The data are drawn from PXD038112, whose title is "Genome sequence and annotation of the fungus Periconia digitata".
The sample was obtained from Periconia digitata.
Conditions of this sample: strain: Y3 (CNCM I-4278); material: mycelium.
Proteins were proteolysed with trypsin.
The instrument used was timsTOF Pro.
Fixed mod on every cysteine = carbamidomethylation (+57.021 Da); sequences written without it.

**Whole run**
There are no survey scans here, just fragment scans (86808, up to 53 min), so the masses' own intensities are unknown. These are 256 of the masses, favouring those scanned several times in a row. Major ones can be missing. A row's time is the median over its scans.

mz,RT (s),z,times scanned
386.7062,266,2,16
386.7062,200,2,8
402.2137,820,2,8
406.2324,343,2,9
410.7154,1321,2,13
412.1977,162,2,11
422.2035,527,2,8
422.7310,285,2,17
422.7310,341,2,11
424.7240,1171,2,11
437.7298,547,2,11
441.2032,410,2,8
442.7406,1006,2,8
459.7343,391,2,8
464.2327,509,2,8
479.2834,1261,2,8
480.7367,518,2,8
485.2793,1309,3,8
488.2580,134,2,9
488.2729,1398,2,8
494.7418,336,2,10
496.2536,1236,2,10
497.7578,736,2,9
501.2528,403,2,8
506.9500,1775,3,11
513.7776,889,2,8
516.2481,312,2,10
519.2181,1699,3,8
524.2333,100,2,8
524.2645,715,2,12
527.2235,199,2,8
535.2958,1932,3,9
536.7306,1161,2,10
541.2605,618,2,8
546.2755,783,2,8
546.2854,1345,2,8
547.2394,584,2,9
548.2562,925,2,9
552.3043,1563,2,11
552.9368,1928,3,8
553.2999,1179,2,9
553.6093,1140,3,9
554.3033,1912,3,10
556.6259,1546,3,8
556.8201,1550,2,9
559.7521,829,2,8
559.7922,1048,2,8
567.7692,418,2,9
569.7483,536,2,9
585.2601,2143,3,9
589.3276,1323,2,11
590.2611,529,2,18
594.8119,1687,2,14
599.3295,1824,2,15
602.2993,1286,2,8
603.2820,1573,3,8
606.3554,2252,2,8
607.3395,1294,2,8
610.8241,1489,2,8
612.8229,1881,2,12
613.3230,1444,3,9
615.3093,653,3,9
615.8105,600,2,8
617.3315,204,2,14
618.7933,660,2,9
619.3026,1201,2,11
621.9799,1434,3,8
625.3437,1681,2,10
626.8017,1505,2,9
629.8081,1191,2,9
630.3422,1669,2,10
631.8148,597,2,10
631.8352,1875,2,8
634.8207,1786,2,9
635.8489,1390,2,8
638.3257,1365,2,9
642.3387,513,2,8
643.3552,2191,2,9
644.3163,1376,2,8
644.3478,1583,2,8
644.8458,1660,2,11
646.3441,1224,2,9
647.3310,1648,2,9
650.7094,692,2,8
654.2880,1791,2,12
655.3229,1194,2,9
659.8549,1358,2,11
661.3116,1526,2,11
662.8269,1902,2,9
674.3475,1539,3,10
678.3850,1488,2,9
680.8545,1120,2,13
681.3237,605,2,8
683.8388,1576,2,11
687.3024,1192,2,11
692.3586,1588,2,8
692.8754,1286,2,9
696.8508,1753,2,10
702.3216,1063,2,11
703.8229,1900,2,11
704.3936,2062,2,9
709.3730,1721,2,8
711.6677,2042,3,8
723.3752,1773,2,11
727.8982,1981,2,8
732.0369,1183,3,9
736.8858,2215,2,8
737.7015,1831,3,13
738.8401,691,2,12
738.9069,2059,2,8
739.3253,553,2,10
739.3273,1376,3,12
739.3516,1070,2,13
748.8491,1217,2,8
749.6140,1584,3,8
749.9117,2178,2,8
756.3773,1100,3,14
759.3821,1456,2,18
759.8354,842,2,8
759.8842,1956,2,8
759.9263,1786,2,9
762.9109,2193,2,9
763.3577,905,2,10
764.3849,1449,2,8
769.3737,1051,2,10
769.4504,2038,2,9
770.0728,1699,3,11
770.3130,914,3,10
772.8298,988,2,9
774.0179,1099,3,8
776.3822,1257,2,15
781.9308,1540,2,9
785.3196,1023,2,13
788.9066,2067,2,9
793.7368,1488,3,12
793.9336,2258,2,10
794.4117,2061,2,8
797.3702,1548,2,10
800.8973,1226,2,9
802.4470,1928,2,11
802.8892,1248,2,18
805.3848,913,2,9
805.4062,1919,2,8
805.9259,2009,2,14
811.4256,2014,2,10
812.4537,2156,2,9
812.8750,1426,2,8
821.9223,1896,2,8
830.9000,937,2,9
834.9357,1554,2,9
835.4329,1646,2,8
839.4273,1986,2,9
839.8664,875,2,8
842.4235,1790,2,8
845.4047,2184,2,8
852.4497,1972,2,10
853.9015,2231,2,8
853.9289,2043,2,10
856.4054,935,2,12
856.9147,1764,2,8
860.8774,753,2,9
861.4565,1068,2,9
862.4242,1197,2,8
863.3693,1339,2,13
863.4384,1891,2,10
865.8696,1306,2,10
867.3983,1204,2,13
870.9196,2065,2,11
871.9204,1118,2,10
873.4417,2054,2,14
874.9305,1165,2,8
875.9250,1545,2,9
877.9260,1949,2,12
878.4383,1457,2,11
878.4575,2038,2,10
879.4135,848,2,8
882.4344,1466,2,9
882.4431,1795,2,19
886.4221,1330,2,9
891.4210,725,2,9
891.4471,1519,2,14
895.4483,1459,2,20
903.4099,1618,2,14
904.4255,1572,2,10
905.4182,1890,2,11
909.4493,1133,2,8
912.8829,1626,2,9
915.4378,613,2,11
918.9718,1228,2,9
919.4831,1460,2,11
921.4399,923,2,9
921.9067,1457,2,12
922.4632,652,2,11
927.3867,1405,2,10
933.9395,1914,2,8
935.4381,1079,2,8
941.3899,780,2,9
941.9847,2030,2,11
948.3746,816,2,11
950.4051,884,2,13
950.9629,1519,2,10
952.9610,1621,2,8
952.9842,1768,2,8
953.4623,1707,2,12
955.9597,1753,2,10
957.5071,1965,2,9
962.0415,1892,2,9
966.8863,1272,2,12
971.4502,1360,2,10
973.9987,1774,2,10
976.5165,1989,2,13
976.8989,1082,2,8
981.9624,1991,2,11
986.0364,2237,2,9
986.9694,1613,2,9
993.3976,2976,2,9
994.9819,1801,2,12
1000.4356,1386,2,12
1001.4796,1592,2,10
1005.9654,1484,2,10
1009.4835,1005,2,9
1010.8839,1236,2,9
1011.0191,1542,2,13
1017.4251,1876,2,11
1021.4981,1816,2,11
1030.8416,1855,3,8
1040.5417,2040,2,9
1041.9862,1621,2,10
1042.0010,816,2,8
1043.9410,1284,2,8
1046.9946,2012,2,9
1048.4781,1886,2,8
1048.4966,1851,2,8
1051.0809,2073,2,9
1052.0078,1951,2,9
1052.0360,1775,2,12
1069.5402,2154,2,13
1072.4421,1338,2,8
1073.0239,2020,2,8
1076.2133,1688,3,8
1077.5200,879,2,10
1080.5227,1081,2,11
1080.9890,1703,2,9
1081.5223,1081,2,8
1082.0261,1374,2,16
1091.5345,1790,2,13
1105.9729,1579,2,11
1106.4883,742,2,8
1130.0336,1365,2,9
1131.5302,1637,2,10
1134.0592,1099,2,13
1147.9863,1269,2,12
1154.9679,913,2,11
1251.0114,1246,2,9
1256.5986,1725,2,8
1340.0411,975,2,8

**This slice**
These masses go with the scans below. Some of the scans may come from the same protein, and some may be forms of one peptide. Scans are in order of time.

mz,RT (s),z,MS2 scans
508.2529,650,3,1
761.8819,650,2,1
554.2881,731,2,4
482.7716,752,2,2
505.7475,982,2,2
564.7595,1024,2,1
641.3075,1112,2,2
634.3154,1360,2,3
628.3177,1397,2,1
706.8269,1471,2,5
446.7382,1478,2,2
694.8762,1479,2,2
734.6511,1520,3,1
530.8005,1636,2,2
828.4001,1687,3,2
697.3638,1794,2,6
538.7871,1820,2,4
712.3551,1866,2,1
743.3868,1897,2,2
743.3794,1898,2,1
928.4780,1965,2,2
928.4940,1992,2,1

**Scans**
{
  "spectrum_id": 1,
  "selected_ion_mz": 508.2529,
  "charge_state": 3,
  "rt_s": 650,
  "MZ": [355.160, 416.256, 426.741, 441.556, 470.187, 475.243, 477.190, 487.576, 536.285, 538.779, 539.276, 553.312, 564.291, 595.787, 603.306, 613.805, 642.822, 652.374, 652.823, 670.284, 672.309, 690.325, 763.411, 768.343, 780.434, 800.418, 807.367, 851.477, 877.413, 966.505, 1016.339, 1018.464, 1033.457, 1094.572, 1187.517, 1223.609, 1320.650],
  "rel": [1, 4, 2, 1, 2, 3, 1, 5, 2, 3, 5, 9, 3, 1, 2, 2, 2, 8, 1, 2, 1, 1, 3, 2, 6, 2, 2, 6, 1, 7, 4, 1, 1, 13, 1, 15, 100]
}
What each peak is: y3 (416.256) | y4 (553.312) | y5 (652.374) | y6 (780.434) | y7 (851.477) | y8 (966.505) | y9 (1094.572) | y10 (1223.609) | y11 (1320.650) | y4-NH3 (536.285) | y6-NH3 (763.411) | y8-NH3^2+ (475.243) | y9-H2O^2+ (538.779) | y9-NH3^2+ (539.276) | y10-H2O^2+ (603.306) | int. PEQ (355.160) | int. PEQD (470.187)
What it could be:
- TTPEQDAQVHQLR: 0.99
Protein: CRAL-TRIO domain-containing protein (PDIGIT_LOCUS12139, A0A9W4UQL7)

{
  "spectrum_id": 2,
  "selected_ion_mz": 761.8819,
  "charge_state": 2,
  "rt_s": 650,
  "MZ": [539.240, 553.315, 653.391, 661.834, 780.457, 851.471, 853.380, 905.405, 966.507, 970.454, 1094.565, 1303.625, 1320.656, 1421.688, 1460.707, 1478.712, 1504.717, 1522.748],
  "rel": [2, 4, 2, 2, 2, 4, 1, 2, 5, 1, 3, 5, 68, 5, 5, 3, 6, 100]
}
The same neutral mass as scan 1, in a different charge state and at about the same time. Recurring here: that scan's y4, y7, y8, y9 and y11.
What each peak is: y4 (553.315) | y6 (780.457) | y7 (851.471) | y8 (966.507) | y9 (1094.565) | y11 (1320.656) | y12 (1421.688) | b9 (970.454) | y11-NH3 (1303.625) | b5-H2O (539.240) | b8-H2O (853.380) | precursor (1522.748)
What it could be:
- TTPEQDAQVHQLR: 0.99
Protein: CRAL-TRIO domain-containing protein (PDIGIT_LOCUS12139, A0A9W4UQL7)

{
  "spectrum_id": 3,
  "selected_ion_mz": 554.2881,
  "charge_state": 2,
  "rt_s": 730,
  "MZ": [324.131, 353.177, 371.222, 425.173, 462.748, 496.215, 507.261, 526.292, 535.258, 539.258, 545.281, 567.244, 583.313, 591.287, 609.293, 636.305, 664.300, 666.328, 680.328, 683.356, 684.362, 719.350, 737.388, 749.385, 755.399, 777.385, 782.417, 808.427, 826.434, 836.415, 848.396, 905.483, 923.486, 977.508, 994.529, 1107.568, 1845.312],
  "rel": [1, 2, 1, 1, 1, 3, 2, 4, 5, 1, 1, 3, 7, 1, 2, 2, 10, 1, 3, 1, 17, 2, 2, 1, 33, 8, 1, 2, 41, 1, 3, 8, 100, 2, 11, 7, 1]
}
What each peak is: y4 (526.292) | y5 (583.313) | y6 (684.362) | y7 (755.399) | y8 (826.434) | y9 (923.486) | y10 (994.529) | b4 (353.177) | b8 (719.350) | b9 (848.396) | y3-H2O (371.222) | y7-H2O (737.388) | y8-H2O (808.427) | y9-H2O (905.483) | y10-NH3 (977.508) | b6-H2O (507.261) | precursor-H2O^2+ (545.281) | precursor (1107.568) | int. TGHE (425.173) | int. PAATGH (535.258)
What it could be:
- (ac)-AAPAATGHELK: 0.99
Protein: CRAL-TRIO domain-containing protein (PDIGIT_LOCUS12139, A0A9W4UQL7)

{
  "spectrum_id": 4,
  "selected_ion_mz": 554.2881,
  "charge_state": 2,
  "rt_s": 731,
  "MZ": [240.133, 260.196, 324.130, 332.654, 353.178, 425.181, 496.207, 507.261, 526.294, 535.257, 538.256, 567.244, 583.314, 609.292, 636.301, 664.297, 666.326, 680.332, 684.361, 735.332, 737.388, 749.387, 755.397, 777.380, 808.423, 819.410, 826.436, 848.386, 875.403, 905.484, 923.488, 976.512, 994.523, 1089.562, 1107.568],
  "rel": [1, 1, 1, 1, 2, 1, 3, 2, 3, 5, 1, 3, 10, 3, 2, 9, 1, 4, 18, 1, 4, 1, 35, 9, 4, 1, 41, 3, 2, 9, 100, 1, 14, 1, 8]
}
The same precursor as scan 3 and at about the same time. The peaks in common include that scan's b9, y4, y5, y6, y7, y8, y9 and y10.
What each peak is: y2 (260.196) | y4 (526.294) | y5 (583.314) | y6 (684.361) | y7 (755.397) | y8 (826.436) | y9 (923.488) | y10 (994.523) | b4 (353.178) | b9 (848.386) | y7-H2O (737.388) | y8-H2O (808.423) | y9-H2O (905.484) | y10-H2O (976.512) | precursor (1107.568) | int. APA (240.133) | int. GHE (324.130) | int. PAATGH (535.257)
What it could be:
- (ac)-AAPAATGHELK: 0.99
Protein: CRAL-TRIO domain-containing protein (PDIGIT_LOCUS12139, A0A9W4UQL7)

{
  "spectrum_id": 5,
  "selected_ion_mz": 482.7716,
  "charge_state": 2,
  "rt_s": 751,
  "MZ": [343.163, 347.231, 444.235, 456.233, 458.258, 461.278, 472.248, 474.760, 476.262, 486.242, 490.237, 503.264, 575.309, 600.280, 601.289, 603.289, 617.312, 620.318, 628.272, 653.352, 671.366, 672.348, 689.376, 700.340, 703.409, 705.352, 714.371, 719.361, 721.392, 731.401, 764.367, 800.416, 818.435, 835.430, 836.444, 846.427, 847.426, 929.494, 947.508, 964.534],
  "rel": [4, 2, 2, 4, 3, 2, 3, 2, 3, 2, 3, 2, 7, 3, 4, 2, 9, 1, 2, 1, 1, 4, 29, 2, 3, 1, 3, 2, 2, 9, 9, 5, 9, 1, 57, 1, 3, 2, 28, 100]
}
What each peak is: y4 (476.262) | y6 (689.376) | y7 (836.444) | b6 (731.401) | b7 (818.435) | y4-H2O (458.258) | y6-H2O (671.366) | y6-NH3 (672.348) | b4-NH3 (472.248) | b5-NH3 (601.289) | b6-NH3 (714.371) | b7-H2O (800.416) | a6 (703.409) | precursor (964.534)
What it could be:
- KFNVELSK: 0.99
Protein: CRAL-TRIO domain-containing protein (PDIGIT_LOCUS12139, A0A9W4UQL7)

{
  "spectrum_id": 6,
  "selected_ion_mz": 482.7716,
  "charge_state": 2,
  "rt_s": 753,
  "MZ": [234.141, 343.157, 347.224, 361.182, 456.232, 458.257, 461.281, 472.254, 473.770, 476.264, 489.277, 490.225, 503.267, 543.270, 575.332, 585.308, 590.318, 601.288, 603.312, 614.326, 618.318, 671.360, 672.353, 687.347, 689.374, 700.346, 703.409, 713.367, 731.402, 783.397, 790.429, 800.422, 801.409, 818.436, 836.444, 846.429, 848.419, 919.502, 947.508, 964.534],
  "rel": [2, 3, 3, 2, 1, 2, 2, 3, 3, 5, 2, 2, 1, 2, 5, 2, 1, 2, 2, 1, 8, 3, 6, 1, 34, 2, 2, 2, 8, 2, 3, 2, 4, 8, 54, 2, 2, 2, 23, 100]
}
The same precursor as scan 5 and at about the same time. Shared peaks include that scan's b6, b7, y4, y6 and y7.
What each peak is: y2 (234.141) | y3 (347.224) | y4 (476.264) | y5 (575.332) | y6 (689.374) | y7 (836.444) | b4 (489.277) | b5 (618.318) | b6 (731.402) | b7 (818.436) | y4-H2O (458.257) | y6-H2O (671.360) | y6-NH3 (672.353) | b4-NH3 (472.254) | b5-NH3 (601.288) | b7-H2O (800.422) | b7-NH3 (801.409) | a4 (461.281) | a6 (703.409) | precursor-H2O^2+ (473.770) | precursor (964.534) | int. NVE (343.157) | int. FNV (361.182) | int. FNVE (490.225)
What it could be:
- KFNVELSK: 0.99
Protein: CRAL-TRIO domain-containing protein (PDIGIT_LOCUS12139, A0A9W4UQL7)

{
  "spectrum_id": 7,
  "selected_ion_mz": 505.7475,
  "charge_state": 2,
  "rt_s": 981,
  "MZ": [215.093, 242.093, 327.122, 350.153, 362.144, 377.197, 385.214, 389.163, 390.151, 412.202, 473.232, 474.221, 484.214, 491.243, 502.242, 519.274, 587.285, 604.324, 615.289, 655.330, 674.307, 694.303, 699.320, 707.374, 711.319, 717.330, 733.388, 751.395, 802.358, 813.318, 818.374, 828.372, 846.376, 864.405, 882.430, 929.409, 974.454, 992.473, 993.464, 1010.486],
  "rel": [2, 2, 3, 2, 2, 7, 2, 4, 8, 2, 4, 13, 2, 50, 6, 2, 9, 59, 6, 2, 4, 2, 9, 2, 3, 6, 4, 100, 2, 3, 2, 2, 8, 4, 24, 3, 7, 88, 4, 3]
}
What each peak is: y3 (377.197) | y4 (491.243) | y5 (604.324) | y6 (751.395) | y7 (882.430) | y4-H2O (473.232) | y4-NH3 (474.221) | y6-H2O (733.388) | b2-H2O (242.093) | b3-H2O (389.163) | b3-NH3 (390.151) | b4-H2O (502.242) | b6-H2O (717.330) | b7-H2O (846.376) | precursor (1010.486)
What it could be:
- QMFINTEK: 0.99
Protein: CRAL-TRIO domain-containing protein (PDIGIT_LOCUS12139, A0A9W4UQL7)

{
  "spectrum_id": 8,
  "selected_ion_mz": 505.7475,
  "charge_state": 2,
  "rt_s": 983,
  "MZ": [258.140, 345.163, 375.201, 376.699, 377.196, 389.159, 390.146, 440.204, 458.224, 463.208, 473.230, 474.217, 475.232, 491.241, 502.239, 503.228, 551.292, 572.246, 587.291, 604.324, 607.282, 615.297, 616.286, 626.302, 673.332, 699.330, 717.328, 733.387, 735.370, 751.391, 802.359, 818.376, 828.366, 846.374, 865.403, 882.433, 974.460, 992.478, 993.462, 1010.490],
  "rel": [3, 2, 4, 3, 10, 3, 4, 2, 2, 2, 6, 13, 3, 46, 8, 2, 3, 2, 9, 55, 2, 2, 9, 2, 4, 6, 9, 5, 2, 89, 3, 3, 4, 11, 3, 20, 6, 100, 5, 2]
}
The same precursor as scan 7 and at about the same time. The peaks in common include scan 7's y3, y4, y5, y6 and y7.
What each peak is: y3 (377.196) | y4 (491.241) | y5 (604.324) | y6 (751.391) | y7 (882.433) | y2-H2O (258.140) | y4-H2O (473.230) | y4-NH3 (474.217) | y6-H2O (733.387) | y7-NH3 (865.403) | b3-H2O (389.159) | b3-NH3 (390.146) | b4-H2O (502.239) | b4-NH3 (503.228) | b5-H2O (616.286) | b6-H2O (717.328) | b7-H2O (846.374) | precursor (1010.490) | int. FIN (375.201)
What it could be:
- QMFINTEK: 0.99
Protein: CRAL-TRIO domain-containing protein (PDIGIT_LOCUS12139, A0A9W4UQL7)

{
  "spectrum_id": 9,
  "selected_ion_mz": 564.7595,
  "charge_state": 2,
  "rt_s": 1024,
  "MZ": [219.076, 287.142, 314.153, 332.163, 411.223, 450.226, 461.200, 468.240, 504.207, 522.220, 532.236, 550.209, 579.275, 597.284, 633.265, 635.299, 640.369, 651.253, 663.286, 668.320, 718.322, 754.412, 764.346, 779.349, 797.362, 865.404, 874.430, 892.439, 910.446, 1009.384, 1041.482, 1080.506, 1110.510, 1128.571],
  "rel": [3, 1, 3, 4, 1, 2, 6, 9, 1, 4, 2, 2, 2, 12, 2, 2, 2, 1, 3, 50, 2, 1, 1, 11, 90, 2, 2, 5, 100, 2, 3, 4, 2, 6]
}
What each peak is: y3 (411.223) | y4 (468.240) | y5 (597.284) | y6 (668.320) | y7 (797.362) | y8 (910.446) | y9 (1041.482) | b2 (219.076) | b3 (332.163) | b4 (461.200) | b5 (532.236) | y4-H2O (450.226) | y5-H2O (579.275) | y7-H2O (779.349) | y8-H2O (892.439) | b3-H2O (314.153)
What it could be:
- SMLEAEGYTK: 0.99
Protein: CRAL-TRIO domain-containing protein (PDIGIT_LOCUS12139, A0A9W4UQL7)

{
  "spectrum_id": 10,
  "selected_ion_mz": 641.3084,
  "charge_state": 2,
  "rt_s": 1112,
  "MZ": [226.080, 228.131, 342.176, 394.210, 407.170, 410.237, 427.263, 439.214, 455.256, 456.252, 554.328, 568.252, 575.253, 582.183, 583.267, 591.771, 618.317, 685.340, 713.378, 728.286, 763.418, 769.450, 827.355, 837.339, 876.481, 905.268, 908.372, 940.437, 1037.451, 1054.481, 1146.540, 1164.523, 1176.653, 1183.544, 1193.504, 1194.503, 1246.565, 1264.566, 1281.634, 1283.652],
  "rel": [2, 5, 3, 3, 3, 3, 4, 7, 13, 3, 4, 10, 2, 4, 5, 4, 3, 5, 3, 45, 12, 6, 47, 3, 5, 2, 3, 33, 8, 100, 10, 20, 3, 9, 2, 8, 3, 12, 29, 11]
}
What each peak is: y3 (439.214) | y4 (568.252) | y5 (728.286) | y6 (827.355) | y7 (940.437) | y8 (1054.481) | y9^2+ (591.771) | b2 (228.131) | b3 (342.176) | b4 (455.256) | b5 (554.328) | y8-NH3 (1037.451) | y9-H2O (1164.523) | y9-NH3^2+ (583.267) | a4 (427.263) | int. CEYE (582.183)
What it could be:
- VQNLVCEYEK: 0.99
Protein: CRAL-TRIO domain-containing protein (PDIGIT_LOCUS12139, A0A9W4UQL7)

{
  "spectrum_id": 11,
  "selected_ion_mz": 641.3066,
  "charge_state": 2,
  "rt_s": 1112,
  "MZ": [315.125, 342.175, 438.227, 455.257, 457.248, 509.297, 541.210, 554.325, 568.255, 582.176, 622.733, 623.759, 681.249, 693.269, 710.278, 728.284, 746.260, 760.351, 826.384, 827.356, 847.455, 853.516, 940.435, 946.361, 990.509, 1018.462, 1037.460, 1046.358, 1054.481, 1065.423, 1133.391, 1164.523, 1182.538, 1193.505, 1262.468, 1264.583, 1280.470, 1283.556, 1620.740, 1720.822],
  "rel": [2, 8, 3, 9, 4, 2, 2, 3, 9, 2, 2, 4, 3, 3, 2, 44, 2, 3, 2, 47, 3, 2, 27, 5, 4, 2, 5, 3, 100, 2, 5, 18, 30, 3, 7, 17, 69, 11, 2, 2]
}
Same precursor as scan 10 and at about the same time. Recurring here: scan 10's b3, b4, b5, y4, y5, y6, y7 and y8.
What each peak is: y4 (568.255) | y5 (728.284) | y6 (827.356) | y7 (940.435) | y8 (1054.481) | y9 (1182.538) | b3 (342.175) | b4 (455.257) | b5 (554.325) | y5-H2O (710.278) | y8-NH3 (1037.460) | y9-H2O (1164.523) | b4-NH3 (438.227)
What it could be:
- VQNLVCEYEK: 0.99
Protein: CRAL-TRIO domain-containing protein (PDIGIT_LOCUS12139, A0A9W4UQL7)

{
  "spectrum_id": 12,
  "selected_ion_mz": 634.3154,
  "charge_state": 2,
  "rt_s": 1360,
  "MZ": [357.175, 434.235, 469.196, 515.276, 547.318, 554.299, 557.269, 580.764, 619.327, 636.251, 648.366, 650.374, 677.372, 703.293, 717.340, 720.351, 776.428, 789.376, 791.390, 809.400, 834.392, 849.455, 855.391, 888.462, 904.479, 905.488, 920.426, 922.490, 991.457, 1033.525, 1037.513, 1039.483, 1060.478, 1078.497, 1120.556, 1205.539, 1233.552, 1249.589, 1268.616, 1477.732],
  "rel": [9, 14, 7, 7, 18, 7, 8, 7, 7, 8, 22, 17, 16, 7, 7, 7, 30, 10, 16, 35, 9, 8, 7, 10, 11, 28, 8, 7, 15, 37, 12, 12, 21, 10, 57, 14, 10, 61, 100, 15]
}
What each peak is: y3 (434.235) | y4 (547.318) | y5 (648.366) | y6 (776.428) | y7 (904.479) | y8 (1033.525) | y9 (1120.556) | b7 (834.392) | b6-H2O (703.293)
What it could be:
- FSEQQTLWTK: 0.99
Protein: adenosine deaminase (PDIGIT_LOCUS1571, A0A9W4XQ46)

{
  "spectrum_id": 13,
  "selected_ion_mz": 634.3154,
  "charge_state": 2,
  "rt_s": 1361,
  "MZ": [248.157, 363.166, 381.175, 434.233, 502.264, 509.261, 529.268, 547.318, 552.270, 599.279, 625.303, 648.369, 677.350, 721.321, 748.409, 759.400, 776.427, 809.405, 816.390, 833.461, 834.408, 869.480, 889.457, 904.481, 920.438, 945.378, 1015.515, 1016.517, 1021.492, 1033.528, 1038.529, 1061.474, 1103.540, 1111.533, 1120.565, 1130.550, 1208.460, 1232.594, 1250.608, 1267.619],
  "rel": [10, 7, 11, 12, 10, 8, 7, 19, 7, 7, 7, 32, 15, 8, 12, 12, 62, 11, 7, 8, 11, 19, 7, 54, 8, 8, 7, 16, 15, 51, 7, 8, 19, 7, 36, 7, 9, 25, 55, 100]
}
Same precursor as scan 12 and at about the same time. Recurring here: that scan's b7, y3, y4, y5, y6, y7, y8 and y9.
What each peak is: y2 (248.157) | y3 (434.233) | y4 (547.318) | y5 (648.369) | y6 (776.427) | y7 (904.481) | y8 (1033.528) | y9 (1120.565) | b6 (721.321) | b7 (834.408) | y6-NH3 (759.400) | y8-H2O (1015.515) | y8-NH3 (1016.517) | y9-NH3 (1103.540) | y9-NH3^2+ (552.270) | b7-H2O (816.390) | precursor-H2O^2+ (625.303) | precursor (1267.619) | int. TLWT (502.264)
What it could be:
- FSEQQTLWTK: 0.99
Protein: adenosine deaminase (PDIGIT_LOCUS1571, A0A9W4XQ46)

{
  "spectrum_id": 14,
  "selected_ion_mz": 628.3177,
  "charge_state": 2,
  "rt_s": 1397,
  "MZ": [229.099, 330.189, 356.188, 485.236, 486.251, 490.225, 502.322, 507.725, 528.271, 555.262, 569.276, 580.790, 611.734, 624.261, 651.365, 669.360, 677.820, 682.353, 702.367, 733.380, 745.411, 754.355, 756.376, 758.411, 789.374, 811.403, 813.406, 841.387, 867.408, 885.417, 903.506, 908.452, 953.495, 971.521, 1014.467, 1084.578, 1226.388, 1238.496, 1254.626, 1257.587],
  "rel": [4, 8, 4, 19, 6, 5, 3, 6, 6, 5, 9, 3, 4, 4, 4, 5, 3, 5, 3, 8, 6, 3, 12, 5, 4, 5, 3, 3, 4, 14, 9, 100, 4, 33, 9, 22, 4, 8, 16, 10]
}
What each peak is: no assignments
What it could be: unidentified

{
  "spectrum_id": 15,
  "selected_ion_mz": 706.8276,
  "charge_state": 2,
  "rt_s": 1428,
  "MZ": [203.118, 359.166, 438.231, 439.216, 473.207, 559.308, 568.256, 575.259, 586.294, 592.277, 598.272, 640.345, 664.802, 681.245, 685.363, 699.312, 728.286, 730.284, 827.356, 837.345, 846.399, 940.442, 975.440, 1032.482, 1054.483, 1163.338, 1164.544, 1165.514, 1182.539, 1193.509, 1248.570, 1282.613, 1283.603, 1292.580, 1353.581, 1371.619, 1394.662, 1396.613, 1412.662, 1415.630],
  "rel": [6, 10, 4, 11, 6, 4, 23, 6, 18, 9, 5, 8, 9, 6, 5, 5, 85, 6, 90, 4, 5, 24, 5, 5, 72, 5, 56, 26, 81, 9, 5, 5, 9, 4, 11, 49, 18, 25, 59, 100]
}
Relative to scan 10, this peptide measures about 131.04 Da heavier. Recurring here: that scan's y3, y4, y5, y6, y7 and y8. Shifted by that mass: scan 10's b4 to 586.294 (b5 here), b5 to 685.363 (b6 here).
What each peak is: y3 (439.216) | y4 (568.256) | y5 (728.286) | y6 (827.356) | y7 (940.442) | y8 (1054.483) | y9 (1182.539) | b5 (586.294) | b6 (685.363) | y9-H2O (1164.544) | y9-NH3 (1165.514) | a2 (203.118)
What it could be:
- MVQNLVCEYEK: 0.99
Protein: CRAL-TRIO domain-containing protein (PDIGIT_LOCUS12139, A0A9W4UQL7)

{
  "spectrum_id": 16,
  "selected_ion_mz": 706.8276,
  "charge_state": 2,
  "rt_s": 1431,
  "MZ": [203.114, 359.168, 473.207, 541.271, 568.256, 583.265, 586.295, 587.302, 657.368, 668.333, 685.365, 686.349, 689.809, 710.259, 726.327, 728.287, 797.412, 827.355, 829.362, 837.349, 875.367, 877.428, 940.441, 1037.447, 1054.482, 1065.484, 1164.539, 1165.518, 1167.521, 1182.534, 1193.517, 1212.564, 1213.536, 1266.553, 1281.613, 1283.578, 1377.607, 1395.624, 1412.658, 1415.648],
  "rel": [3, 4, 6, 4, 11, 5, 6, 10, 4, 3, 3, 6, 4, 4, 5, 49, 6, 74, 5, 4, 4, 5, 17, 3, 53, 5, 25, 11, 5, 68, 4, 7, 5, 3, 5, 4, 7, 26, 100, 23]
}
Same precursor as scan 15 and at about the same time. Recurring here: scan 15's b5, b6, y4, y5, y6, y7, y8 and y9.
What each peak is: y4 (568.256) | y5 (728.287) | y6 (827.355) | y7 (940.441) | y8 (1054.482) | y9 (1182.534) | y10 (1281.613) | b3 (359.168) | b4 (473.207) | b5 (586.295) | b6 (685.365) | b10 (1266.553) | y8-NH3 (1037.447) | y9-H2O (1164.539) | y9-NH3 (1165.518) | y9-NH3^2+ (583.265) | b6-NH3 (668.333) | a6 (657.368)
What it could be:
- MVQNLVCEYEK: 0.99
Protein: CRAL-TRIO domain-containing protein (PDIGIT_LOCUS12139, A0A9W4UQL7)

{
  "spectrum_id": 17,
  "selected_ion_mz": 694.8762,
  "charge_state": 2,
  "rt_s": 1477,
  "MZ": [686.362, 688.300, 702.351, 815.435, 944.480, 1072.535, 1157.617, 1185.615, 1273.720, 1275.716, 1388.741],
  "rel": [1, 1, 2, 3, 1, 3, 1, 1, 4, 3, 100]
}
What each peak is: y11 (1273.720) | b6 (702.351) | b7 (815.435) | b8 (944.480) | b9 (1072.535) | b10 (1185.615) | a10 (1157.617) | precursor-NH3^2+ (686.362) | precursor (1388.741)
What it could be:
- DGRPLYIEQLGK: 0.90
Protein: CRAL-TRIO domain-containing protein (PDIGIT_LOCUS12139, A0A9W4UQL7)

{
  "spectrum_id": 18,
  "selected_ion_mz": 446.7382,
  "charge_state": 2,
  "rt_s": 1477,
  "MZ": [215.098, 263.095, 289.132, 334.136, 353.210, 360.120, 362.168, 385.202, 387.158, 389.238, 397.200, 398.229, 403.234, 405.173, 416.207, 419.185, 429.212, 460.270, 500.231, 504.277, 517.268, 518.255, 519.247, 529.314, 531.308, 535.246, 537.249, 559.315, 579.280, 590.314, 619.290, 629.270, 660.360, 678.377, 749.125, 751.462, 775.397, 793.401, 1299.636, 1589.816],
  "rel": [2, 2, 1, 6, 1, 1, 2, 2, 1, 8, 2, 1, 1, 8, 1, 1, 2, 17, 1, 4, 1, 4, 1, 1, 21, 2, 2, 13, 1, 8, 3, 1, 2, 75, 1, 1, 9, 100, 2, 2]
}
What each peak is: y3 (389.238) | y4 (460.270) | y5 (531.308) | y6 (678.377) | y7 (793.401) | y7^2+ (397.200) | b2 (215.098) | b3 (362.168) | y6-H2O (660.360) | y7-H2O (775.397) | int. DFA (334.136) | int. AALE (385.202) | int. DFAA (405.173)
What it could be:
- VDFAALEK: 0.99
Protein: CRAL-TRIO domain-containing protein (PDIGIT_LOCUS12139, A0A9W4UQL7)

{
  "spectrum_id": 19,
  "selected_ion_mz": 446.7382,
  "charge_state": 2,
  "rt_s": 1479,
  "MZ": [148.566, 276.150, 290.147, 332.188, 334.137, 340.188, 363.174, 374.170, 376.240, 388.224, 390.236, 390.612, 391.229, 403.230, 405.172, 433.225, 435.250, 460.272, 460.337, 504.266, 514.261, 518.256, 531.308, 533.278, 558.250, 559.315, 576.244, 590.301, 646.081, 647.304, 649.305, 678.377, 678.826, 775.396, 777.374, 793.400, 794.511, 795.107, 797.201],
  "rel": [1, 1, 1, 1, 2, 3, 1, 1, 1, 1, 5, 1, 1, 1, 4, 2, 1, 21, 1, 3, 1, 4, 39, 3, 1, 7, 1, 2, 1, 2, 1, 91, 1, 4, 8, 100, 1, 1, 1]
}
The same precursor as scan 18 and at about the same time. Shared peaks include that scan's y4, y5, y6 and y7.
What each peak is: y2 (276.150) | y4 (460.272) | y5 (531.308) | y6 (678.377) | y7 (793.400) | y7-H2O (775.396) | int. FAA (290.147) | int. DFA (334.137) | int. FAAL (403.230) | int. DFAA (405.172)
What it could be:
- VDFAALEK: 0.99
Protein: CRAL-TRIO domain-containing protein (PDIGIT_LOCUS12139, A0A9W4UQL7)

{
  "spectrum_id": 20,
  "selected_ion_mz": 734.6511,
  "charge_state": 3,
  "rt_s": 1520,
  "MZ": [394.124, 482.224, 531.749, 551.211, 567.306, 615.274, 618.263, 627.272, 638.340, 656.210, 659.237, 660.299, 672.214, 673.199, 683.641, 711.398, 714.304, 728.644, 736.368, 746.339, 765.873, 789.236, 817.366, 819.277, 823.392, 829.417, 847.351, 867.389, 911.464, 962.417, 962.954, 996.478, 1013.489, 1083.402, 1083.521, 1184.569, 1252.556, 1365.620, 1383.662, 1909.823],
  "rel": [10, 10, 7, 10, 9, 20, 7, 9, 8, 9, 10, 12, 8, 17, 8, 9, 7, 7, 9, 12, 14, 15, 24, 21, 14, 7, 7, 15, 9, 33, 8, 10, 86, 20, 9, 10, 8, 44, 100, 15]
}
What each peak is: y6 (618.263) | y7 (746.339) | y8 (817.366) | y10 (1013.489) | y14 (1383.662) | y15^2+ (765.873) | y16^2+ (823.392) | y18^2+ (962.417) | b3 (394.124) | b5 (672.214) | b6 (819.277) | y10-NH3 (996.478) | precursor-H2O^3+ (728.644)
What it could be:
- YDDYDFPTTAPVAQNGHPGH: 0.90
Protein: CRAL-TRIO domain-containing protein (PDIGIT_LOCUS12139, A0A9W4UQL7)

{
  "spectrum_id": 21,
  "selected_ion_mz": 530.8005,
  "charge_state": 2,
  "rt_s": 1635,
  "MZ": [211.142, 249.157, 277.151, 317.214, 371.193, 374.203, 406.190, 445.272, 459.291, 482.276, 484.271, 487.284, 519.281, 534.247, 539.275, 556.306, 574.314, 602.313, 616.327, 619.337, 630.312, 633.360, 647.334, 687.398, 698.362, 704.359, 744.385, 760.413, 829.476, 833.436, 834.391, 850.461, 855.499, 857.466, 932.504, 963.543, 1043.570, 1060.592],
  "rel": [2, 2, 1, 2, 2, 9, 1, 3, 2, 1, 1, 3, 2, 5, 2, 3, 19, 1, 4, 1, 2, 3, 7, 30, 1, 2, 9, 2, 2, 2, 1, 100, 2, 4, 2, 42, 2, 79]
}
Relative to scan 17, this peptide measures about 328.15 Da lighter. Shifted by that mass: scan 17's b6 to 374.203 (b3 here), b7 to 487.284 (b4 here), b8 to 616.327 (b5 here), b9 to 744.385 (b6 here), b10 to 857.466 (b7 here).
What each peak is: y3 (317.214) | y4 (445.272) | y5 (574.314) | y6 (687.398) | y7 (850.461) | y8 (963.543) | y8^2+ (482.276) | b2 (211.142) | b3 (374.203) | b4 (487.284) | b5 (616.327) | b6 (744.385) | b7 (857.466) | y5-H2O (556.306) | y7-NH3 (833.436) | a4 (459.291) | a7 (829.476) | precursor (1060.592) | int. LY-CO (249.157) | int. LY (277.151) | int. YIE (406.190) | int. IEQL (484.271) | int. YIEQ (534.247)
What it could be:
- PLYIEQLGK: 0.99
Protein: CRAL-TRIO domain-containing protein (PDIGIT_LOCUS12139, A0A9W4UQL7)

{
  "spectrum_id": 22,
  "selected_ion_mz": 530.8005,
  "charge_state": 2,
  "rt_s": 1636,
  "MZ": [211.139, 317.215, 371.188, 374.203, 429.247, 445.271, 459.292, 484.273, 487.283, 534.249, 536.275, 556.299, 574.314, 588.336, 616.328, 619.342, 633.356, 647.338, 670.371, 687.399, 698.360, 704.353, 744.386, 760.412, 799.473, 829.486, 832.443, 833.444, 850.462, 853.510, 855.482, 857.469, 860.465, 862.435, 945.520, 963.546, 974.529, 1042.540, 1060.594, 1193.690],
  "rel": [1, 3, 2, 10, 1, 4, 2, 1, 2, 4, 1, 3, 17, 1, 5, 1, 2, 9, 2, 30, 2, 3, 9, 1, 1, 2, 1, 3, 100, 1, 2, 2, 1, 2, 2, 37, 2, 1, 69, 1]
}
Same precursor as scan 21 and at about the same time. The peaks in common include that scan's b6, b7, y3, y4, y5, y6, y7 and y8.
What each peak is: y3 (317.215) | y4 (445.271) | y5 (574.314) | y6 (687.399) | y7 (850.462) | y8 (963.546) | b2 (211.139) | b3 (374.203) | b4 (487.283) | b5 (616.328) | b6 (744.386) | b7 (857.469) | y5-H2O (556.299) | y6-NH3 (670.371) | y7-H2O (832.443) | y7-NH3 (833.444) | y8-H2O (945.520) | a4 (459.292) | a5 (588.336) | precursor (1060.594) | int. IEQ (371.188) | int. IEQL (484.273) | int. YIEQ (534.249)
What it could be:
- PLYIEQLGK: 0.99
Protein: CRAL-TRIO domain-containing protein (PDIGIT_LOCUS12139, A0A9W4UQL7)

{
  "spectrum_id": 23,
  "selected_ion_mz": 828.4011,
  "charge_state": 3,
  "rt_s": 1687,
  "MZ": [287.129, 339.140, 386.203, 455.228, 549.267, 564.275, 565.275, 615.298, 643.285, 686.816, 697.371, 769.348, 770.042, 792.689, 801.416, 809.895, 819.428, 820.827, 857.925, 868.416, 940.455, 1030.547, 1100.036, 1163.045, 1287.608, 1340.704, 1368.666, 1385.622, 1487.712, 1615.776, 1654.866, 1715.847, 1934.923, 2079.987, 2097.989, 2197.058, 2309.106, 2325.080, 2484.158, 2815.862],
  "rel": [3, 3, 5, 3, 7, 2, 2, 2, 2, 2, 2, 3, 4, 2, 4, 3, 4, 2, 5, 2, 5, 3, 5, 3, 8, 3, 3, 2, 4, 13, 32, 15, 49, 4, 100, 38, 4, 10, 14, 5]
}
What each peak is: y4 (564.275) | y11 (1287.608) | y13 (1487.712) | y14 (1615.776) | y15^2+ (857.925) | y17 (1934.923) | y18 (2097.989) | y19 (2197.058) | b4 (386.203) | b5 (549.267) | b7 (769.348) | b8 (868.416) | y12-H2O (1368.666) | y18-H2O (2079.987)
What it could be:
- ASQVYGYVQTVSGISQNHYPER: 0.90
Protein: CRAL-TRIO domain-containing protein (PDIGIT_LOCUS12139, A0A9W4UQL7)

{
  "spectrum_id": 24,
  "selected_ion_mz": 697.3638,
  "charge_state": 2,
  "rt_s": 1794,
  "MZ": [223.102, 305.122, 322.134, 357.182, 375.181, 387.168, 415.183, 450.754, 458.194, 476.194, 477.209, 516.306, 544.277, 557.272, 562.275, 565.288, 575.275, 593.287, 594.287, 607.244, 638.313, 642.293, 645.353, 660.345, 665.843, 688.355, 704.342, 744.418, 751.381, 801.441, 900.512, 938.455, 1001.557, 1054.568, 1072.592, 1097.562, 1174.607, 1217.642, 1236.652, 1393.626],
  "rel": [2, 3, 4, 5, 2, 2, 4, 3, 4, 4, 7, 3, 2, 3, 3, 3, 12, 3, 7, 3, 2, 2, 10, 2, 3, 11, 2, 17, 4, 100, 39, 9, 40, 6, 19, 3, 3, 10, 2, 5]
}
What each peak is: y4 (516.306) | y5 (645.353) | y6 (744.418) | y7 (801.441) | y8 (900.512) | y8^2+ (450.754) | y9 (1001.557) | y10 (1072.592) | b3 (322.134) | b6 (593.287) | y10-H2O (1054.568) | y11-H2O (1217.642) | b6-H2O (575.275) | precursor-H2O^2+ (688.355)
What it could be:
- ASYATVGVEELVR: 0.99
Protein: CRAL-TRIO domain-containing protein (PDIGIT_LOCUS12139, A0A9W4UQL7)

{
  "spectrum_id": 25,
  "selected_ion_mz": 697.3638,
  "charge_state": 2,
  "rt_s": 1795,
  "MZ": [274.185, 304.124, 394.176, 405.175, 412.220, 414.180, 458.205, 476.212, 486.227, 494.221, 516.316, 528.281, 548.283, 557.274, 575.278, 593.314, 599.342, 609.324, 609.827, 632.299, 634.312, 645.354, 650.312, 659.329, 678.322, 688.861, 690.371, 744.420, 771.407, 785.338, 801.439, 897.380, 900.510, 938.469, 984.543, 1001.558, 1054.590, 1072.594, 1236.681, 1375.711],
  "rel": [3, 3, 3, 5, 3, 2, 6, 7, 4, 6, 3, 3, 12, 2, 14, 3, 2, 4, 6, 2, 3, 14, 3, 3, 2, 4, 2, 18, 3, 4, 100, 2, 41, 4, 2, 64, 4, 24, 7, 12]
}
Same precursor as scan 24 and at about the same time. The peaks in common include scan 24's y4, y5, y6, y7, y8, y9 and y10.
What each peak is: y2 (274.185) | y4 (516.316) | y5 (645.354) | y6 (744.420) | y7 (801.439) | y8 (900.510) | y9 (1001.558) | y10 (1072.594) | b5 (494.221) | b7 (650.312) | y10-H2O (1054.590) | y10-NH3^2+ (528.281) | y11-H2O^2+ (609.324) | b3-H2O (304.124) | b5-H2O (476.212) | b6-H2O (575.278) | b7-H2O (632.299) | y11-H2O^2+ isotope (609.827)
What it could be:
- ASYATVGVEELVR: 0.99
Protein: CRAL-TRIO domain-containing protein (PDIGIT_LOCUS12139, A0A9W4UQL7)

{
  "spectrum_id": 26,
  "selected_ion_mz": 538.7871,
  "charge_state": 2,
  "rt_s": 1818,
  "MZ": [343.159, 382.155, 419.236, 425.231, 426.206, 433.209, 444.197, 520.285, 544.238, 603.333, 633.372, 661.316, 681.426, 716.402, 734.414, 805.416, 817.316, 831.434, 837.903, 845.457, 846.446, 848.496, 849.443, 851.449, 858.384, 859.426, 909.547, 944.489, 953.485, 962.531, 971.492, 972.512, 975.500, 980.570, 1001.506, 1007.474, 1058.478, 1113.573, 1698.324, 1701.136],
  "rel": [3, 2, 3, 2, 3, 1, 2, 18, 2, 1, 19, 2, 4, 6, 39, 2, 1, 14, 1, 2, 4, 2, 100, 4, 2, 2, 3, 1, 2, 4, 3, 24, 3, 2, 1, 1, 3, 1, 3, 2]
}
What each peak is: y3 (419.236) | y4 (520.285) | y5 (633.372) | y6 (734.414) | y7 (849.443) | y7^2+ (425.231) | y8 (962.531) | b3 (343.159) | b4 (444.197) | y6-H2O (716.402) | y7-H2O (831.434) | b4-H2O (426.206)
What it could be:
- NLDTLTMLR: 0.99
Protein: CRAL-TRIO domain-containing protein (PDIGIT_LOCUS12139, A0A9W4UQL7)

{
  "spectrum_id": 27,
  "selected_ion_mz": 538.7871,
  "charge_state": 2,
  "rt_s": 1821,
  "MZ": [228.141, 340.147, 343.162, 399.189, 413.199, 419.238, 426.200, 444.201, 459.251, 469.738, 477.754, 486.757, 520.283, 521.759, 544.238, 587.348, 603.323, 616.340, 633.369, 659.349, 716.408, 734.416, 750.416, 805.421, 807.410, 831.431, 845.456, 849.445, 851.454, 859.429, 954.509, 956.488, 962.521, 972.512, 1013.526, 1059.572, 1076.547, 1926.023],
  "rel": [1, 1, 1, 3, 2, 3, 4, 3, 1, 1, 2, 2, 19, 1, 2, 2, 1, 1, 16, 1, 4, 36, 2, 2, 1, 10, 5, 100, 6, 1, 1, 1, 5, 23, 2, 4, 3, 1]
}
The same precursor as scan 26 and at about the same time. Shared peaks include that scan's b3, b4, y3, y4, y5, y6, y7 and y8.
What each peak is: y3 (419.238) | y4 (520.283) | y5 (633.369) | y6 (734.416) | y7 (849.445) | y8 (962.521) | b3 (343.162) | b4 (444.201) | y5-NH3 (616.340) | y6-H2O (716.408) | y7-H2O (831.431) | b4-H2O (426.200)
What it could be:
- NLDTLTMLR: 0.99
Protein: CRAL-TRIO domain-containing protein (PDIGIT_LOCUS12139, A0A9W4UQL7)

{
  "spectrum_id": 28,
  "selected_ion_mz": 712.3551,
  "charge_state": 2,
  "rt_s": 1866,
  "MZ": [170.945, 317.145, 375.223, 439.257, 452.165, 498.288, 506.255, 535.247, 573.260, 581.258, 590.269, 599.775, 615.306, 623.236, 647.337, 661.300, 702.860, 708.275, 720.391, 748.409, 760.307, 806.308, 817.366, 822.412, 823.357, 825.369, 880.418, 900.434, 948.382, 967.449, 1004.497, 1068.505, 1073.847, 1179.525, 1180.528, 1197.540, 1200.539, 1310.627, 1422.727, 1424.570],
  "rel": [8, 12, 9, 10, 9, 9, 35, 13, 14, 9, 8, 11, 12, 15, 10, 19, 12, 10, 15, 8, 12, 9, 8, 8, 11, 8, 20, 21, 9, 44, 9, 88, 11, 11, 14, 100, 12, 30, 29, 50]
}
What each peak is: y3 (375.223) | y4 (506.255) | y6 (720.391) | y7 (880.418) | y8 (967.449) | y9 (1068.505) | y10 (1197.540) | y11 (1310.627) | y10-H2O (1179.525) | y10-NH3 (1180.528) | y10-H2O^2+ (590.269) | b4-H2O (439.257) | b8-H2O (900.434)
What it could be:
- LLETSCTIMDLK: 0.99
Protein: CRAL-TRIO domain-containing protein (PDIGIT_LOCUS12139, A0A9W4UQL7)

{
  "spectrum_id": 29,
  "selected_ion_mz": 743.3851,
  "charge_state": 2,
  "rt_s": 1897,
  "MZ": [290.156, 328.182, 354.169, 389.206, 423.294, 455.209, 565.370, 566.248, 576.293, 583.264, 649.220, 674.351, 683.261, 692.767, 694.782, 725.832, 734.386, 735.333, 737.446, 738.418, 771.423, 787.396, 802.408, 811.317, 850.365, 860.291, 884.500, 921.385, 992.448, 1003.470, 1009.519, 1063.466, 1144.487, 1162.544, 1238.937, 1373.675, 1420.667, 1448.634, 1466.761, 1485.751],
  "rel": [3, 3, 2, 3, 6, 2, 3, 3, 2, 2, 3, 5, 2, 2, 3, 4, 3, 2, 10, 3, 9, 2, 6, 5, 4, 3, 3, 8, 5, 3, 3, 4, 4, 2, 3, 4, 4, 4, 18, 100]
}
What each peak is: y7 (735.333) | y8 (850.365) | y10 (992.448) | y11 (1063.466) | y12 (1162.544) | b4 (423.294) | b6 (565.370) | precursor-H2O^2+ (734.386)
What it could be:
- IPLVAAADSFPDGGR: 0.90
Protein: adenosine deaminase (PDIGIT_LOCUS1571, A0A9W4XQ46)

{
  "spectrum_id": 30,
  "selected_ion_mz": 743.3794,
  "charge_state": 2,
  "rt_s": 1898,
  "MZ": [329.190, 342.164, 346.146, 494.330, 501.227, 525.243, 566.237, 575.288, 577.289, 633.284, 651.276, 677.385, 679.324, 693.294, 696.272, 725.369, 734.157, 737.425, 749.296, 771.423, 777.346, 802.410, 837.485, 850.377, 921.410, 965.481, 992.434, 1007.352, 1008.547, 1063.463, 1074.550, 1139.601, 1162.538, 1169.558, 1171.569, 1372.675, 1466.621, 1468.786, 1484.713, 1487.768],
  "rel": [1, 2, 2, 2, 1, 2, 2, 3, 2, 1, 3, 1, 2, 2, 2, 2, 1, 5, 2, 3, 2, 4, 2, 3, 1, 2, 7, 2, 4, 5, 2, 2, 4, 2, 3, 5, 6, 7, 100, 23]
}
Same precursor as scan 29 and at about the same time. Recurring here: that scan's y10, y11 and y12.
What each peak is: y10 (992.434) | y11 (1063.463) | y12 (1162.538) | y14 (1372.675) | b5 (494.330)
What it could be:
- IPLVAAADSFPDGGR: 0.90
Protein: adenosine deaminase (PDIGIT_LOCUS1571, A0A9W4XQ46)

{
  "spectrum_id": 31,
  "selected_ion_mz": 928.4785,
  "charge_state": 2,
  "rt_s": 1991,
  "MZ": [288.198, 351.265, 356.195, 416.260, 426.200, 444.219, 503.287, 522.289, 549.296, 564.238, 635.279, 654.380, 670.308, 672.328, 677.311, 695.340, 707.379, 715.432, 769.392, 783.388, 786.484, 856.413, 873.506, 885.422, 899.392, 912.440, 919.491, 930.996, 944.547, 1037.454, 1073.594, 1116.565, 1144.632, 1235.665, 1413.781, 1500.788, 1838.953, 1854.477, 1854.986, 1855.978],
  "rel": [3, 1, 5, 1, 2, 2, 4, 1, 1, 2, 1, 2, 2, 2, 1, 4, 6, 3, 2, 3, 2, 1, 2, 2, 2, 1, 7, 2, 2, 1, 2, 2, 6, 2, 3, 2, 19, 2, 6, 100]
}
What each peak is: y2 (288.198) | y3 (416.260) | y4 (503.287) | y6 (715.432) | y7 (786.484) | y8 (873.506) | y9 (944.547) | y10 (1073.594) | y11 (1144.632) | y14 (1413.781) | y14^2+ (707.379) | y15 (1500.788) | b3 (356.195) | b8 (783.388) | b9 (912.440) | b4-NH3 (426.200) | b7-NH3 (695.340) | precursor-H2O^2+ (919.491) | precursor (1855.978)
What it could be:
- QNLSPTAAEASAIVSQIR: 0.90
Protein: adenosine deaminase (PDIGIT_LOCUS1571, A0A9W4XQ46)

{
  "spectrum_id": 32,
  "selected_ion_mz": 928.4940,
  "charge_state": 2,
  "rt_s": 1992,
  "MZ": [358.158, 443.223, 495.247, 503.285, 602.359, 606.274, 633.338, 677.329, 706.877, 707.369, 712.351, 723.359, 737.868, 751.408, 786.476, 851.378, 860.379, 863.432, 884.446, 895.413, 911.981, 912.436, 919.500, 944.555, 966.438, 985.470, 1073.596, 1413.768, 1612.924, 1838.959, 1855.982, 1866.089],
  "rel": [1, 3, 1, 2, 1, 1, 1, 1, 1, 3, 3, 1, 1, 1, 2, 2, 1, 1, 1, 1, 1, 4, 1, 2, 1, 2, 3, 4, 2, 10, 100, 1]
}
The same precursor as scan 31 and at about the same time. The peaks in common include that scan's b9, y4, y7, y9, y10 and y14.
What each peak is: y4 (503.285) | y5 (602.359) | y7 (786.476) | y9 (944.555) | y10 (1073.596) | y14 (1413.768) | b4 (443.223) | b7 (712.351) | b9 (912.436) | b9-NH3 (895.413) | b10-NH3 (966.438) | a9 (884.446) | precursor-H2O^2+ (919.500) | precursor (1855.982)
What it could be:
- QNLSPTAAEASAIVSQIR: 0.90
Protein: adenosine deaminase (PDIGIT_LOCUS1571, A0A9W4XQ46)

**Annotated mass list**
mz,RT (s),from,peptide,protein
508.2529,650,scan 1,TTPEQDAQVHQLR,CRAL-TRIO domain-containing protein (A0A9W4UQL7)
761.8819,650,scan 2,TTPEQDAQVHQLR,CRAL-TRIO domain-containing protein (A0A9W4UQL7)
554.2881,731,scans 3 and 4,(ac)-AAPAATGHELK,CRAL-TRIO domain-containing protein (A0A9W4UQL7)
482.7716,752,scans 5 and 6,KFNVELSK,CRAL-TRIO domain-containing protein (A0A9W4UQL7)
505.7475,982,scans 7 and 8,QMFINTEK,CRAL-TRIO domain-containing protein (A0A9W4UQL7)
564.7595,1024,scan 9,SMLEAEGYTK,CRAL-TRIO domain-containing protein (A0A9W4UQL7)
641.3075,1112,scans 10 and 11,VQNLVCEYEK,CRAL-TRIO domain-containing protein (A0A9W4UQL7)
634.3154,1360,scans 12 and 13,FSEQQTLWTK,adenosine deaminase (A0A9W4XQ46)
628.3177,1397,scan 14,unknown,-
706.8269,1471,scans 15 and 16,MVQNLVCEYEK,CRAL-TRIO domain-containing protein (A0A9W4UQL7)
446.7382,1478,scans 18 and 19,VDFAALEK,CRAL-TRIO domain-containing protein (A0A9W4UQL7)
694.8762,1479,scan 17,DGRPLYIEQLGK,CRAL-TRIO domain-containing protein (A0A9W4UQL7)
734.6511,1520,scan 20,YDDYDFPTTAPVAQNGHPGH,CRAL-TRIO domain-containing protein (A0A9W4UQL7)
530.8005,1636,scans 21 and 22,PLYIEQLGK,CRAL-TRIO domain-containing protein (A0A9W4UQL7)
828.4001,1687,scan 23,ASQVYGYVQTVSGISQNHYPER,CRAL-TRIO domain-containing protein (A0A9W4UQL7)
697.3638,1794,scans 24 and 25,ASYATVGVEELVR,CRAL-TRIO domain-containing protein (A0A9W4UQL7)
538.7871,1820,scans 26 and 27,NLDTLTMLR,CRAL-TRIO domain-containing protein (A0A9W4UQL7)
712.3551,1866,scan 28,LLETSCTIMDLK,CRAL-TRIO domain-containing protein (A0A9W4UQL7)
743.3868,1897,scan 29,IPLVAAADSFPDGGR,adenosine deaminase (A0A9W4XQ46)
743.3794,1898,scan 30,IPLVAAADSFPDGGR,adenosine deaminase (A0A9W4XQ46)
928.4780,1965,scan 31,QNLSPTAAEASAIVSQIR,adenosine deaminase (A0A9W4XQ46)
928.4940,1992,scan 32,QNLSPTAAEASAIVSQIR,adenosine deaminase (A0A9W4XQ46)

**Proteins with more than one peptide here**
- Scans 1, 2, 3, 4, 5, 6, 7, 8, 9, 10, 11, 15, 16, 17, 18, 19, 20, 21, 22, 23, 24, 25, 26, 27 and 28: 15 peptides of CRAL-TRIO domain-containing protein (PDIGIT_LOCUS12139, A0A9W4UQL7). These scans cover residues 2-12, 17-68, 74-89, 92-104, 128-147, 154-164, 180-191 and 198-219 of its 352 residues.
- Scans 12, 13, 29, 30, 31 and 32: 3 peptides of adenosine deaminase (PDIGIT_LOCUS1571, A0A9W4XQ46). These scans cover residues 51-78 and 190-204 of its 577 residues.